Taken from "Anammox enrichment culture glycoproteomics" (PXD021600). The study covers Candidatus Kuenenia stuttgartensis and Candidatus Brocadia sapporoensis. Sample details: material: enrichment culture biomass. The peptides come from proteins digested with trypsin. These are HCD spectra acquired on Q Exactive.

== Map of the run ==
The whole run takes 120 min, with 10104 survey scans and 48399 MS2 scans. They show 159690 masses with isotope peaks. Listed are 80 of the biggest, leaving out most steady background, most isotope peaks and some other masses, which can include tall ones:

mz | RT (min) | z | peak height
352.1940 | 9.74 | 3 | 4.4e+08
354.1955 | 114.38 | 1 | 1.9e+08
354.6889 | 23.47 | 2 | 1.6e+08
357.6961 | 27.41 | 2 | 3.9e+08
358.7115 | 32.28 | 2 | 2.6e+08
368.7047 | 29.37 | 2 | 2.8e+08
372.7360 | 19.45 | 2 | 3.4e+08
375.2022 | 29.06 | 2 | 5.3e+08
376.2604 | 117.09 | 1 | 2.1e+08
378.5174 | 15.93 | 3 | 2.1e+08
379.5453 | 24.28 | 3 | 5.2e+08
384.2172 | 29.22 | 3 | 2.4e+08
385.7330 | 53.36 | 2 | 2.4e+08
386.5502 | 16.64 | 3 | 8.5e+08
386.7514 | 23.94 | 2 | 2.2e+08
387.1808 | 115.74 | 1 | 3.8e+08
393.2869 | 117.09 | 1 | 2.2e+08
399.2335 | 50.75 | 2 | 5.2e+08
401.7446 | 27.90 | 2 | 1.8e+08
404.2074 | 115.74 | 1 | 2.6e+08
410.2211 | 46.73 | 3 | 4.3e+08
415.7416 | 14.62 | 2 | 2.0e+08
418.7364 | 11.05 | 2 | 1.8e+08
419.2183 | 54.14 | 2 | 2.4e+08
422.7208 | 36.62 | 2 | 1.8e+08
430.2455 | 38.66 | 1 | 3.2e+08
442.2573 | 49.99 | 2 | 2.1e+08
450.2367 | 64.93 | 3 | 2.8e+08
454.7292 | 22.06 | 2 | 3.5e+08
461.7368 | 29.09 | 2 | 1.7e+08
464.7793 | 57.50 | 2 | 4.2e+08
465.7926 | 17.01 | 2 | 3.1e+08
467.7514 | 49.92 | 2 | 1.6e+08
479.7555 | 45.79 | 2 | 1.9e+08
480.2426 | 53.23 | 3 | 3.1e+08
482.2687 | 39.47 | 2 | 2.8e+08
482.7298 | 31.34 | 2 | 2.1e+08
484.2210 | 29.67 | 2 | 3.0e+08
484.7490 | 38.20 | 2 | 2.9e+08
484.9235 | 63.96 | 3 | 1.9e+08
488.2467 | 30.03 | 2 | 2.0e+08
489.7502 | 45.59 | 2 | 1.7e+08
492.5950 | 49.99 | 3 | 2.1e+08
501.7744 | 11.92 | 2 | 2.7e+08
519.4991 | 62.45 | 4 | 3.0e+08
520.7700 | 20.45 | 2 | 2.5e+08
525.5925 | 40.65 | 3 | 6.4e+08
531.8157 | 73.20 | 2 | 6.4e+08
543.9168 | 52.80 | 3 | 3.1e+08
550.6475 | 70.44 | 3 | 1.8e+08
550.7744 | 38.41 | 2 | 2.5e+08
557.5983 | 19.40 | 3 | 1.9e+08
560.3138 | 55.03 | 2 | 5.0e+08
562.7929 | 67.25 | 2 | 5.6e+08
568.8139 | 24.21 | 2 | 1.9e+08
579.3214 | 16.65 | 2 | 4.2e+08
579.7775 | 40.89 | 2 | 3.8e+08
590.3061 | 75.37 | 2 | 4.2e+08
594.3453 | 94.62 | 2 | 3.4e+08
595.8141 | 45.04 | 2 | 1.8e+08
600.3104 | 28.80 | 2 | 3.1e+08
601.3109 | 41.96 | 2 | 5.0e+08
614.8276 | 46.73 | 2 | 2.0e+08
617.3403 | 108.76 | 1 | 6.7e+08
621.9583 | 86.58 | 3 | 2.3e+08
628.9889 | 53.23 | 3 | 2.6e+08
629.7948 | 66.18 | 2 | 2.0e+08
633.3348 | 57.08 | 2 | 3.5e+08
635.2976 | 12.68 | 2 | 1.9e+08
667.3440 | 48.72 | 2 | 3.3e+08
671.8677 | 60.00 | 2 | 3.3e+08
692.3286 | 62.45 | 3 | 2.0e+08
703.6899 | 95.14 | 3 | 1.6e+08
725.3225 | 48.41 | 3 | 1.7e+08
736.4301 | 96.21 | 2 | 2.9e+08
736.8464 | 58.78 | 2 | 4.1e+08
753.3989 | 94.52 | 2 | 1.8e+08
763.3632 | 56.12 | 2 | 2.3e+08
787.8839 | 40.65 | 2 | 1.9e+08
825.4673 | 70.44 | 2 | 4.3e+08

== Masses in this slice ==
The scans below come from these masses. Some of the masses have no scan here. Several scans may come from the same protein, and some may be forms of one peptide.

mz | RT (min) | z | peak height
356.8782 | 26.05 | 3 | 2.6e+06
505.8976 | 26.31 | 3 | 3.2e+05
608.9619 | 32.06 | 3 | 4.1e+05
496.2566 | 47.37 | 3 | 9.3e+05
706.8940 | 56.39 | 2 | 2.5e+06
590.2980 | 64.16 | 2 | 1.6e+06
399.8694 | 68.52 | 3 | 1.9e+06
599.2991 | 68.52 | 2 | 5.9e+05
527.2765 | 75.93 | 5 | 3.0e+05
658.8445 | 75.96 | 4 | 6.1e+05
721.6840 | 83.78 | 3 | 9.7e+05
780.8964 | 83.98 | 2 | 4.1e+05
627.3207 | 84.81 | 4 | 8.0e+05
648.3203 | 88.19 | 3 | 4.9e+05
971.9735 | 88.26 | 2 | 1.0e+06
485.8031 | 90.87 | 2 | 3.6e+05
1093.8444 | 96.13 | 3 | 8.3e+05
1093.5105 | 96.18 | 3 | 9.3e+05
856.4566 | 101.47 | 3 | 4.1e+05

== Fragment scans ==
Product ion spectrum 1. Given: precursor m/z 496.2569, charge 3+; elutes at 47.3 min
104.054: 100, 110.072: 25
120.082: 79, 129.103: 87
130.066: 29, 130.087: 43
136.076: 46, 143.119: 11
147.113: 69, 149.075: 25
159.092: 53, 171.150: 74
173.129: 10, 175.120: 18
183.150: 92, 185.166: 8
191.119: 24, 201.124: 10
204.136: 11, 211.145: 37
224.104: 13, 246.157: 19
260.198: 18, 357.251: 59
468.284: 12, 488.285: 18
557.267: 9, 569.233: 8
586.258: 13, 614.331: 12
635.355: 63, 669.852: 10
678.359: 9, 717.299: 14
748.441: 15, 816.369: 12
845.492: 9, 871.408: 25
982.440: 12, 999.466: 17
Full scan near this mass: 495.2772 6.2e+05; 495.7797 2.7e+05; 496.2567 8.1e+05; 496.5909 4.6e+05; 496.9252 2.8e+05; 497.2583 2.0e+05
Best candidate: MQGREDVWQPLK, almost certain
From: Aconitate hydratase A (acnA, Q1Q0V3, Kuenenia stuttgartiensis)
Ions assigned: imm. M = 104.054 | y1-H2O = 129.103 | y1-NH3 = 130.087 | y1 = 147.113 | imm. W = 159.092 | y2 = 260.198 | y3 = 357.251 | y4-NH3 = 468.284 | y10 2+ = 614.331 | y11-NH3 2+ = 669.852 | y11 2+ = 678.359 | b6 = 717.299 | b7 = 816.369

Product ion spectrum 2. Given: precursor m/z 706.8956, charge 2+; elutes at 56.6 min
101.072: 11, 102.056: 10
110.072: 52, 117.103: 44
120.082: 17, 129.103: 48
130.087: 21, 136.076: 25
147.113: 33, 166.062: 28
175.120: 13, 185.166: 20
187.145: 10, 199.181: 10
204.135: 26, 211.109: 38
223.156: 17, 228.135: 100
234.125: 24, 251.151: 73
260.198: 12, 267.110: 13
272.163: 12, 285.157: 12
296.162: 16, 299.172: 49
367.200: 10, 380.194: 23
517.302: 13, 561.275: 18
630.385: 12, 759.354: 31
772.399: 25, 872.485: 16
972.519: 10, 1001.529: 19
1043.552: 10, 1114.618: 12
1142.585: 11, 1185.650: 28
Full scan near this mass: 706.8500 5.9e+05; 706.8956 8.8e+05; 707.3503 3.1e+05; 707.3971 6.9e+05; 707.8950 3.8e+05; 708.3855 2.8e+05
Best candidate: VQALENQLQEIK, almost certain
From: Phosphate-selective porin O and P (KSMBR1_3432, Q1Q6K6, Kuenenia stuttgartiensis)
Ions assigned: imm. Q = 101.072 | imm. E = 102.056 | y1-H2O = 129.103 | y1-NH3 = 130.087 | y1 = 147.113 | b2-NH3 = 211.109 | b2 = 228.135 | y2 = 260.198 | b3 = 299.172 | y4 = 517.302 | y5 = 630.385 | y7 = 872.485 | y8 = 1001.529 | y9 = 1114.618 | y10 = 1185.650

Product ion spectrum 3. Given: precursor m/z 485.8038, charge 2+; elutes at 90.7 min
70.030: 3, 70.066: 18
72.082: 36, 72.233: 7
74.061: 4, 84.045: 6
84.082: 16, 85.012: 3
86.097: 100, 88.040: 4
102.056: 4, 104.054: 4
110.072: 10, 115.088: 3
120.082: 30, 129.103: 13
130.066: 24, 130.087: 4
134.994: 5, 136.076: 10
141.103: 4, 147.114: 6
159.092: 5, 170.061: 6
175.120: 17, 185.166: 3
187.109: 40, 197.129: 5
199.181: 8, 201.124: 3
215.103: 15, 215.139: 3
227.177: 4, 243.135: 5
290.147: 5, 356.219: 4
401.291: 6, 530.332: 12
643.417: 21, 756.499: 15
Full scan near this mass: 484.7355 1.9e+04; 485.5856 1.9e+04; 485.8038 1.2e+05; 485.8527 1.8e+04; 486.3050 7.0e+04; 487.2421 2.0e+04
Best candidate: DVILELLR, almost certain
From: Aconitate hydratase A (acnA, Q1Q0V3, Kuenenia stuttgartiensis)
Ions assigned: imm. V = 72.082 | imm. E-H2O = 84.045 | imm. L/I = 86.097 | a1 = 88.040 | imm. E = 102.056 | y1 = 175.120 | a2 = 187.109 | internal IL-CO = 199.181 | b2 = 215.103 | internal LE-CO = 215.139 | internal IL = 227.177 | internal LE = 243.135 | internal ILE = 356.219 | y3 = 401.291 | y4 = 530.332 | y5 = 643.417 | y6 = 756.499

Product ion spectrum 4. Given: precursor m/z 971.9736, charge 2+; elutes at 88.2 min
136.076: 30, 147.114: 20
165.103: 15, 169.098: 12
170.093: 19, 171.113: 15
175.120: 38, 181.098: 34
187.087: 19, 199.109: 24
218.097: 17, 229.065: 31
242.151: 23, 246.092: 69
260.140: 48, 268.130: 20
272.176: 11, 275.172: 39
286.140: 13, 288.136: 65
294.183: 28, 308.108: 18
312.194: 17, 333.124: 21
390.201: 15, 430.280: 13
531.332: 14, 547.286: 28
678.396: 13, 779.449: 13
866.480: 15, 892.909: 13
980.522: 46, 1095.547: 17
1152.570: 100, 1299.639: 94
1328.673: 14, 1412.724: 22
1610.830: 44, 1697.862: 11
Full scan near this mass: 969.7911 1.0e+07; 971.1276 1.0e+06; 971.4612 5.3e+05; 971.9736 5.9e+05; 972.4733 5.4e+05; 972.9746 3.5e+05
Best candidate: NMSPTLFGDNSTFTGVVR, almost certain
From: Phosphate-selective porin O and P (KSMBR1_3432, Q1Q6K6, Kuenenia stuttgartiensis)
Ions assigned: internal PT-CO = 171.113 | y1 = 175.120 | internal PT-H2O = 181.098 | internal PT = 199.109 | a2 = 218.097 | b2-NH3 = 229.065 | b2 = 246.092 | internal SPT-H2O = 268.130 | internal SPT = 286.140 | internal PTL-H2O = 294.183 | internal PTL = 312.194 | b3 = 333.124 | y4 = 430.280 | y5 = 531.332 | y6 = 678.396 | y7 = 779.449 | y8 = 866.480 | y9 = 980.522 | y10 = 1095.547 | y11 = 1152.570 | y12 = 1299.639 | y13 = 1412.724 | y15 = 1610.830 | y16 = 1697.862

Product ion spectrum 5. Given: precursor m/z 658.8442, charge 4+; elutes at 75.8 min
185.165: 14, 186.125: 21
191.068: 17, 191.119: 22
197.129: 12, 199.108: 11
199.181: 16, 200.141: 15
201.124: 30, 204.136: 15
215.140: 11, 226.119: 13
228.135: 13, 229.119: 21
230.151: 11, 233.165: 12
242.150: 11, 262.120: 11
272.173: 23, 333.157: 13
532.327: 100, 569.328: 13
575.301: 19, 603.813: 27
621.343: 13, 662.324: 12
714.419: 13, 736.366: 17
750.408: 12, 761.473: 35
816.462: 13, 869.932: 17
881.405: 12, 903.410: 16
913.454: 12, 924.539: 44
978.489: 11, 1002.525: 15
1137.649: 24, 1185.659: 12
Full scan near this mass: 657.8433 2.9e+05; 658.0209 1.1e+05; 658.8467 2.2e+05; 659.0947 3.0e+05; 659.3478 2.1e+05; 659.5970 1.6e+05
Best candidate: KSSEMVDKDLGSAFGGVYTKPFLR, highly likely
From: Phosphate-selective porin O and P (KSMBR1_3432, Q1Q6K6, Kuenenia stuttgartiensis)
Ions assigned: b2-NH3 = 199.108 | internal FGG = 262.120 | internal AFGG = 333.157 | y4 = 532.327 | y10 2+ = 569.328 | b6 = 662.324 | y14 2+ = 750.408 | y6 = 761.473 | y7 = 924.539 | y10 = 1137.649

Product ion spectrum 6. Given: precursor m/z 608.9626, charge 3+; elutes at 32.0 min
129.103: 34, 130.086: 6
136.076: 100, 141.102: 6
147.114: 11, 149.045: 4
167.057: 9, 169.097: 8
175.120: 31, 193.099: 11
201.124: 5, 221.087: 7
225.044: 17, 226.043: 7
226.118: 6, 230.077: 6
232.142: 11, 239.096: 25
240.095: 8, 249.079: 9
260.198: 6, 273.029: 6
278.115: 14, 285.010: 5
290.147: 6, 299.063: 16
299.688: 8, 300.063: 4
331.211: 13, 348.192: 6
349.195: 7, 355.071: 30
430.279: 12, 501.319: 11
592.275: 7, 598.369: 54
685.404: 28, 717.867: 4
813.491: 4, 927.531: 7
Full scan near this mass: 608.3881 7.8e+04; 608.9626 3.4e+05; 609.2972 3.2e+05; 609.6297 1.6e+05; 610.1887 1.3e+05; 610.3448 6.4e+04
Best candidate: GGYNNDNYNKSPAVVGR, almost certain
From: Phosphate-selective porin O and P (KSMBR1_3432, Q1Q6K6, Kuenenia stuttgartiensis)
Ions assigned: imm. Y = 136.076 | internal PA-CO = 141.102 | internal PA = 169.097 | y1 = 175.120 | internal ND = 230.077 | y2 = 232.142 | b3 = 278.115 | y6 2+ = 299.688 | y3 = 331.211 | y4 = 430.279 | y5 = 501.319 | y6 = 598.369 | y7 = 685.404 | y8 = 813.491

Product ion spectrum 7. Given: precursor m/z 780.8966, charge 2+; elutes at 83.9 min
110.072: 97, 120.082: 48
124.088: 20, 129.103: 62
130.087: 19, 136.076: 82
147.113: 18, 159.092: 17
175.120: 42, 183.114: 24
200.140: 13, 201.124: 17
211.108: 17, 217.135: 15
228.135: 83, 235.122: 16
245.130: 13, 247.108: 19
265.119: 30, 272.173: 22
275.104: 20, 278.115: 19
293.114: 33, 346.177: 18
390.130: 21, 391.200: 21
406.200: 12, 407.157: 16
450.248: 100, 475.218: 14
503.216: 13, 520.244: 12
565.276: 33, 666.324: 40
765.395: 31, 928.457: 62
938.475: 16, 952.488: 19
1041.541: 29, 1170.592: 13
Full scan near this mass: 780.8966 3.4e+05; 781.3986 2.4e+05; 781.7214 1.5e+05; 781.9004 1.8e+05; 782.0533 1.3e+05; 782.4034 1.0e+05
Best candidate: LNYEIYVTN[+0.9840]GAFR, almost certain
From: Phosphate-selective porin O and P (KSMBR1_3432, Q1Q6K6, Kuenenia stuttgartiensis)
Ions assigned: imm. F = 120.082 | imm. Y = 136.076 | y1 = 175.120 | internal VT-H2O = 183.114 | a2 = 200.140 | internal VT = 201.124 | b2-NH3 = 211.108 | b2 = 228.135 | internal YE-CO = 265.119 | internal YE-H2O = 275.104 | internal NY = 278.115 | internal YE = 293.114 | b3 = 391.200 | internal YEI = 406.200 | internal NYE = 407.157 | y4 = 450.248 | b4-NH3 = 503.216 | b4 = 520.244 | y5 = 565.276 | y6 = 666.324 | y7 = 765.395 | y8 = 928.457 | y9 = 1041.541 | y10 = 1170.592

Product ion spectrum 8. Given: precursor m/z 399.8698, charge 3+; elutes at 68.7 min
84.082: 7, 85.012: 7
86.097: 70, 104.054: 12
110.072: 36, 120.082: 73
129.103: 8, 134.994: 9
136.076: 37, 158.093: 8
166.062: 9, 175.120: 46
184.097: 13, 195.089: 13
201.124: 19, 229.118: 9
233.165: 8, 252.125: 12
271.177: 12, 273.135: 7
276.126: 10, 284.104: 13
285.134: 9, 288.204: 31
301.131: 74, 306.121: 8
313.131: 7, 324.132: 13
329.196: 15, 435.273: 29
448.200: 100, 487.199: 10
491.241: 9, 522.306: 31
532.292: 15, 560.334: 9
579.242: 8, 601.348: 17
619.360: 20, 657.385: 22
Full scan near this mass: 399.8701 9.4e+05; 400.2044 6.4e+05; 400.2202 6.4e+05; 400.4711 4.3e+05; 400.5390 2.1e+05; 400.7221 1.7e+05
Best candidate: YHFMPSFLR, almost certain
From: Phosphate-selective porin O and P (KSMBR1_3432, Q1Q6K6, Kuenenia stuttgartiensis)
Ions assigned: imm. L/I = 86.097 | imm. M = 104.054 | imm. H = 110.072 | imm. F = 120.082 | imm. Y = 136.076 | y1-NH3 = 158.093 | y1 = 175.120 | y2-NH3 = 271.177 | a2 = 273.135 | internal HF = 285.134 | y2 = 288.204 | b2 = 301.131 | y3 = 435.273 | b3 = 448.200 | y4 = 522.306 | b4 = 579.242 | y5-H2O = 601.348 | y5 = 619.360

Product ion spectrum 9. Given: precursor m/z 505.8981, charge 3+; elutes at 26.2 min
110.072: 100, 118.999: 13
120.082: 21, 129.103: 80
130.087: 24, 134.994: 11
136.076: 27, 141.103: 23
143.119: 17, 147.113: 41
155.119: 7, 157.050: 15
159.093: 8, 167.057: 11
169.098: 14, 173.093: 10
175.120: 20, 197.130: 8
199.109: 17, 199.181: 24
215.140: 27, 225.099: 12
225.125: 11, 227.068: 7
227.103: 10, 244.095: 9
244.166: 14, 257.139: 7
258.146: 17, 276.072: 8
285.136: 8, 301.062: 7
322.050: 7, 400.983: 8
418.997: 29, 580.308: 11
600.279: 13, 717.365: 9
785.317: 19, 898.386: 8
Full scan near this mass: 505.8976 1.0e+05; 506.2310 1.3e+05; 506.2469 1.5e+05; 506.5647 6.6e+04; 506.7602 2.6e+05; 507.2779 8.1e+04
Best candidate: APEDEDAAHGFTQK, highly likely
From: Phosphate-selective porin O and P (KSMBR1_3432, Q1Q6K6, Kuenenia stuttgartiensis)
Ions assigned: imm. H = 110.072 | imm. F = 120.082 | y1-H2O = 129.103 | y1-NH3 = 130.087 | a2 = 141.103 | y1 = 147.113 | b2 = 169.098 | y2-NH3 = 258.146 | y5 = 580.308 | y6 = 717.365

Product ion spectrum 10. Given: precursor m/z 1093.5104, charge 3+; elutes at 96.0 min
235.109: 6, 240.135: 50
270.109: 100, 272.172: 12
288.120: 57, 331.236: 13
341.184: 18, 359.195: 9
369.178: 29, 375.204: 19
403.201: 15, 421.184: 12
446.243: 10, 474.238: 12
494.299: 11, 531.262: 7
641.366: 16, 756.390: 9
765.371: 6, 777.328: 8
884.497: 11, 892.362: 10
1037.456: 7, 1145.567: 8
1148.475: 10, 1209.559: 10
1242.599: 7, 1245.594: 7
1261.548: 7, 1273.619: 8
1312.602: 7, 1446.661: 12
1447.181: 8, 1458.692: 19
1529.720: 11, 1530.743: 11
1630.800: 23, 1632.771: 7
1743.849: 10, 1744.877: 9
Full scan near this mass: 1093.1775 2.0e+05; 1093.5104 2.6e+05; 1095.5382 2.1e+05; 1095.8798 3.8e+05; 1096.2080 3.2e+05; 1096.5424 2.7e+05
Best candidate: AESVPAAYAGMDDQQITAGQEMEKDFYLAK at M+1, more likely than not; else AESVPAAYAGMDDQ[+0.9840]QITAGQEMEKDFYLAK, less likely
The extra dalton could be deamidation or an isotope peak.
From: Phosphate-selective porin O and P (KSMBR1_3432, Q1Q6K6, Kuenenia stuttgartiensis)
Ions assigned (first sequence): internal AY = 235.109 | internal PAA = 240.135 | b3-H2O = 270.109 | b3 = 288.120 | y3 = 331.236 | b4-H2O = 369.178 | internal PAAY = 403.201 | internal PAAYA = 474.238 | y4 = 494.299 | internal PAAYAG = 531.262 | y5 = 641.366 | y6 = 756.390 | y13 2+ = 765.371 | y7 = 884.497 | y21 2+ = 1209.559 | b24 2+ = 1261.548 | y10 = 1273.619 | y12 = 1458.692 | y13 = 1529.720 | y14 = 1630.800 | y15 = 1743.849

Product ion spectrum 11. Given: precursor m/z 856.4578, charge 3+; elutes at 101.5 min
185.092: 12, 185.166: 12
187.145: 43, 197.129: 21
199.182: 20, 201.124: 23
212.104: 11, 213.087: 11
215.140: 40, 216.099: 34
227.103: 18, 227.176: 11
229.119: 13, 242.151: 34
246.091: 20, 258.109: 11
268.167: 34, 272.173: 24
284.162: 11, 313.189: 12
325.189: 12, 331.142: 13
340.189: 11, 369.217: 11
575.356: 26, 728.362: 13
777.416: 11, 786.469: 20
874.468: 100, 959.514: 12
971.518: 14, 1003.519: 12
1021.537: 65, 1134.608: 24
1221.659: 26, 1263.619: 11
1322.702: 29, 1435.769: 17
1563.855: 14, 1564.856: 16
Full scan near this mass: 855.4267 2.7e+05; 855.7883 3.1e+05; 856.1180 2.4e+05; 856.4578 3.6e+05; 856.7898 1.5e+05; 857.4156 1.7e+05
Best candidate: ATITNMGAELGALTSIFPSDAQTKK at M+2, highly likely
From: Aconitate hydratase A (acnA, Q1Q0V3, Kuenenia stuttgartiensis)
Ions assigned: internal PS = 185.092 | internal TI-CO = 187.145 | internal TI-H2O = 197.129 | internal SI = 201.124 | internal TI = 215.140 | internal TN = 216.099 | internal LGA = 242.151 | internal NM = 246.091 | internal GAE = 258.109 | b3-H2O = 268.167 | b4-H2O = 369.217 | y5 = 575.356 | y7 = 777.416 | y8 = 874.468 | y9-H2O = 1003.519 | y9 = 1021.537 | y10 = 1134.608 | y11 = 1221.659 | y12 = 1322.702 | y13 = 1435.769 | y15 = 1563.855 | y15 M+1 = 1564.856

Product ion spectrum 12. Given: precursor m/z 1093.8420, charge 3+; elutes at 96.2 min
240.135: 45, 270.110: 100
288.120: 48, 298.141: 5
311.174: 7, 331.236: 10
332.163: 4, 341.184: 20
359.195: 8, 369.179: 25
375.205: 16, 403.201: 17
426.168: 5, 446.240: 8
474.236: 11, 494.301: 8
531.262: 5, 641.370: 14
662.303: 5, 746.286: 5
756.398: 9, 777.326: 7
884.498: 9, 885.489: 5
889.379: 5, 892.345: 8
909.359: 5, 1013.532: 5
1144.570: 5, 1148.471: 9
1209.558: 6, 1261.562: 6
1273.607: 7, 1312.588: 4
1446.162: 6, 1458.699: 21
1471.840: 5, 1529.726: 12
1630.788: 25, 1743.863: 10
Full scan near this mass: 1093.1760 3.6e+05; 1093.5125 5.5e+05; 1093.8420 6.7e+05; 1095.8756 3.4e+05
Best candidate: AESVPAAYAGMDDQQITAGQEMEKDFYLAK at M+2, almost certain
From: Phosphate-selective porin O and P (KSMBR1_3432, Q1Q6K6, Kuenenia stuttgartiensis)
Ions assigned: internal PAA = 240.135 | b3-H2O = 270.110 | b3 = 288.120 | y3 = 331.236 | b4-H2O = 369.179 | internal PAAY = 403.201 | internal DFY = 426.168 | internal PAAYA = 474.236 | y4 = 494.301 | internal PAAYAG = 531.262 | y5 = 641.370 | y6 = 756.398 | y7 = 884.498 | y8 = 1013.532 | y9 = 1144.570 | y21 2+ = 1209.558 | b24 2+ = 1261.562 | y10 = 1273.607 | y26 2+ = 1446.162 | y12 = 1458.699 | y13 = 1529.726 | y14 = 1630.788 | y15 = 1743.863

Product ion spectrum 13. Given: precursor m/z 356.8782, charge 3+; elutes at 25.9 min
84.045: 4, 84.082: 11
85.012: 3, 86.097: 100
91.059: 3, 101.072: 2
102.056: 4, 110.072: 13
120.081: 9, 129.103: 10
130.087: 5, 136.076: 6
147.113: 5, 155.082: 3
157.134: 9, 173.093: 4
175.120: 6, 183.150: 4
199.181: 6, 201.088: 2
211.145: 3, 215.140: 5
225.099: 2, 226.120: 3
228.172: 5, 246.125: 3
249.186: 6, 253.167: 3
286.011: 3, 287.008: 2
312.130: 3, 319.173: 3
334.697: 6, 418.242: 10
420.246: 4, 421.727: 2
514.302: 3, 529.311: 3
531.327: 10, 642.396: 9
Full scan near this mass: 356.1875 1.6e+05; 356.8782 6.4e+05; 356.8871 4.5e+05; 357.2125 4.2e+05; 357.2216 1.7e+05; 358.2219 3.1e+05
Best candidate: ILSSHLVSGR, almost certain
From: Aconitate hydratase A (acnA, Q1Q0V3, Kuenenia stuttgartiensis)
Ions assigned: imm. L/I = 86.097 | imm. H = 110.072 | y1 = 175.120 | a2 = 199.181 | internal SH = 225.099 | internal SSH = 312.130 | y3 = 319.173 | y6 2+ = 334.697 | y4 = 418.242 | y8 2+ = 421.727 | y5-NH3 = 514.302 | y5 = 531.327

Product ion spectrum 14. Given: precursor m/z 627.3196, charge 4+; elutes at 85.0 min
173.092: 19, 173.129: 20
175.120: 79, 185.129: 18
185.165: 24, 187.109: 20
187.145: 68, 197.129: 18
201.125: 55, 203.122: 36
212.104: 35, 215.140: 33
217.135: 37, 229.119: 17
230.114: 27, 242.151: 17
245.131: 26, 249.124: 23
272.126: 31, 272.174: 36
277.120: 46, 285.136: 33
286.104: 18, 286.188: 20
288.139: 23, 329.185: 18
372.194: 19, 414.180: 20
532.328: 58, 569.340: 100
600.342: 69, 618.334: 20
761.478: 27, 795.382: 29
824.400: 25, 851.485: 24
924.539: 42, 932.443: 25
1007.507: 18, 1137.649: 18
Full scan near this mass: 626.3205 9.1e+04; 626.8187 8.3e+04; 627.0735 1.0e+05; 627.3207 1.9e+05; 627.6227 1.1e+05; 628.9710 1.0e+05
Best candidate: SSEMVDKDLGSAFGGVYTKPFLR at M+2, about even
From: Phosphate-selective porin O and P (KSMBR1_3432, Q1Q6K6, Kuenenia stuttgartiensis), if the peptide is right
Ions assigned: y1 = 175.120 | b3-H2O = 286.104 | y4 = 532.328 | y6 = 761.478 | y7 = 924.539 | y10 = 1137.649

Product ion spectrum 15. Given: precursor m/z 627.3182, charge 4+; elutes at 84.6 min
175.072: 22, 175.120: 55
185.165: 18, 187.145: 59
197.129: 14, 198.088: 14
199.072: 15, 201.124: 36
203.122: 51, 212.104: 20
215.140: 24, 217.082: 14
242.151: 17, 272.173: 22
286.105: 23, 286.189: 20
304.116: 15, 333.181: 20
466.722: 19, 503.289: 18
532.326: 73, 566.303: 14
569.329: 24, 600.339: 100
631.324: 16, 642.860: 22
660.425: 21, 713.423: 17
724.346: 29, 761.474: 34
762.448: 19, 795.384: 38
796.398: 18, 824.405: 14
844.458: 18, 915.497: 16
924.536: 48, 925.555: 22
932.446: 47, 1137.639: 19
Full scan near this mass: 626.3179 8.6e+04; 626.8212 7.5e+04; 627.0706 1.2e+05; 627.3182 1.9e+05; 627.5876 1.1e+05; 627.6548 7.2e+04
Best candidate: SSEMVDKDLGSAFGGVYTKPFLR at M+2, highly likely
From: Phosphate-selective porin O and P (KSMBR1_3432, Q1Q6K6, Kuenenia stuttgartiensis)
Ions assigned: b2 = 175.072 | y1 = 175.120 | b3-H2O = 286.105 | b3 = 304.116 | y4 = 532.326 | y10 2+ = 569.329 | y11 2+ = 642.860 | y5 = 660.425 | y6 = 761.474 | y7 = 924.536 | y10 = 1137.639

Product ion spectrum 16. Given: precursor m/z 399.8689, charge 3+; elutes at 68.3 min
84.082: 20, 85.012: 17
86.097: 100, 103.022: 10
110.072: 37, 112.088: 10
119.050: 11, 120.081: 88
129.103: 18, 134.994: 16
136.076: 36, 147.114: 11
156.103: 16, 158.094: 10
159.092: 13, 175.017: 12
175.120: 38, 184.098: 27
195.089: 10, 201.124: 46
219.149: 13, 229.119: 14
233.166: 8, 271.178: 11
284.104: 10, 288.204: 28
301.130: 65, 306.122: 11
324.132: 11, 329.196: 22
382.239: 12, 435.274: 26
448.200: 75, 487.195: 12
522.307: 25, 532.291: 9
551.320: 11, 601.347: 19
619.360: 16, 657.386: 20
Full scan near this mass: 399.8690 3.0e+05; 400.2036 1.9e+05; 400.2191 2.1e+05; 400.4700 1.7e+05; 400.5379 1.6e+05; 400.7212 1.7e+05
Same precursor as scan 8 and at about the same time. Shared peaks include that scan's b2, b3, y1, y2, y3, y4 and y5.
Best candidate: YHFMPSFLR, almost certain
From: Phosphate-selective porin O and P (KSMBR1_3432, Q1Q6K6, Kuenenia stuttgartiensis)
Ions assigned: imm. L/I = 86.097 | imm. H = 110.072 | imm. R-NH3 = 112.088 | imm. F = 120.081 | imm. Y = 136.076 | y1-NH3 = 158.094 | y1 = 175.120 | y2-NH3 = 271.178 | y2 = 288.204 | b2 = 301.130 | y3 = 435.274 | b3 = 448.200 | y4 = 522.307 | y5-H2O = 601.347 | y5 = 619.360

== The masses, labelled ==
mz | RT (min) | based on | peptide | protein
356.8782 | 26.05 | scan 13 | ILSSHLVSGR | acnA
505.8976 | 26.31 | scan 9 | APEDEDAAHGFTQK | Phosphate-selective porin O and P (Q1Q6K6)
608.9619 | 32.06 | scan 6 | GGYNNDNYNKSPAVVGR | Phosphate-selective porin O and P (Q1Q6K6)
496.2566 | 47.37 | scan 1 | MQGREDVWQPLK | acnA
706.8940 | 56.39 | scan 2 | VQALENQLQEIK | Phosphate-selective porin O and P (Q1Q6K6)
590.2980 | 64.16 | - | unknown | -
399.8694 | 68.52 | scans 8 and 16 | YHFMPSFLR | Phosphate-selective porin O and P (Q1Q6K6)
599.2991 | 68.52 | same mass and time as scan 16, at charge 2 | YHFMPSFLR | Phosphate-selective porin O and P (Q1Q6K6)
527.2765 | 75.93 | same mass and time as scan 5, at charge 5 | KSSEMVDKDLGSAFGGVYTKPFLR | Phosphate-selective porin O and P (Q1Q6K6)
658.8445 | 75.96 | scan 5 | KSSEMVDKDLGSAFGGVYTKPFLR | Phosphate-selective porin O and P (Q1Q6K6)
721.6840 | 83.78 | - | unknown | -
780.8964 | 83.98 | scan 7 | LNYEIYVTN[+0.9840]GAFR | Phosphate-selective porin O and P (Q1Q6K6)
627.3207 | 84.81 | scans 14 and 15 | SSEMVDKDLGSAFGGVYTKPFLR at M+2 | Phosphate-selective porin O and P (Q1Q6K6)
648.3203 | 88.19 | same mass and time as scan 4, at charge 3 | NMSPTLFGDNSTFTGVVR | Phosphate-selective porin O and P (Q1Q6K6)
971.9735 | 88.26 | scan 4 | NMSPTLFGDNSTFTGVVR | Phosphate-selective porin O and P (Q1Q6K6)
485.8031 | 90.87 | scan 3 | DVILELLR | acnA
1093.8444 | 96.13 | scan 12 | AESVPAAYAGMDDQQITAGQEMEKDFYLAK at M+2 | Phosphate-selective porin O and P (Q1Q6K6)
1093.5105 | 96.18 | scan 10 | AESVPAAYAGMDDQQITAGQEMEKDFYLAK at M+1 (uncertain) | Phosphate-selective porin O and P (Q1Q6K6)
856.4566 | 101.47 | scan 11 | ATITNMGAELGALTSIFPSDAQTKK at M+2 | acnA

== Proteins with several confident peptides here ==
- Scans 1, 3, 11 and 13: 4 peptides of Aconitate hydratase A (acnA, Q1Q0V3, Kuenenia stuttgartiensis). These scans cover residues 9-18, 173-180, 208-232 and 236-247 of its 641 residues.
- Scans 2, 4, 5, 6, 7, 8, 9, 10, 12, 15 and 16: 9 peptides of Phosphate-selective porin O and P (KSMBR1_3432, Q1Q6K6, Kuenenia stuttgartiensis). These scans cover residues 34-45, 80-133, 151-164, 273-285, 306-322 and 399-425 of its 491 residues. Scan 14 may belong here too.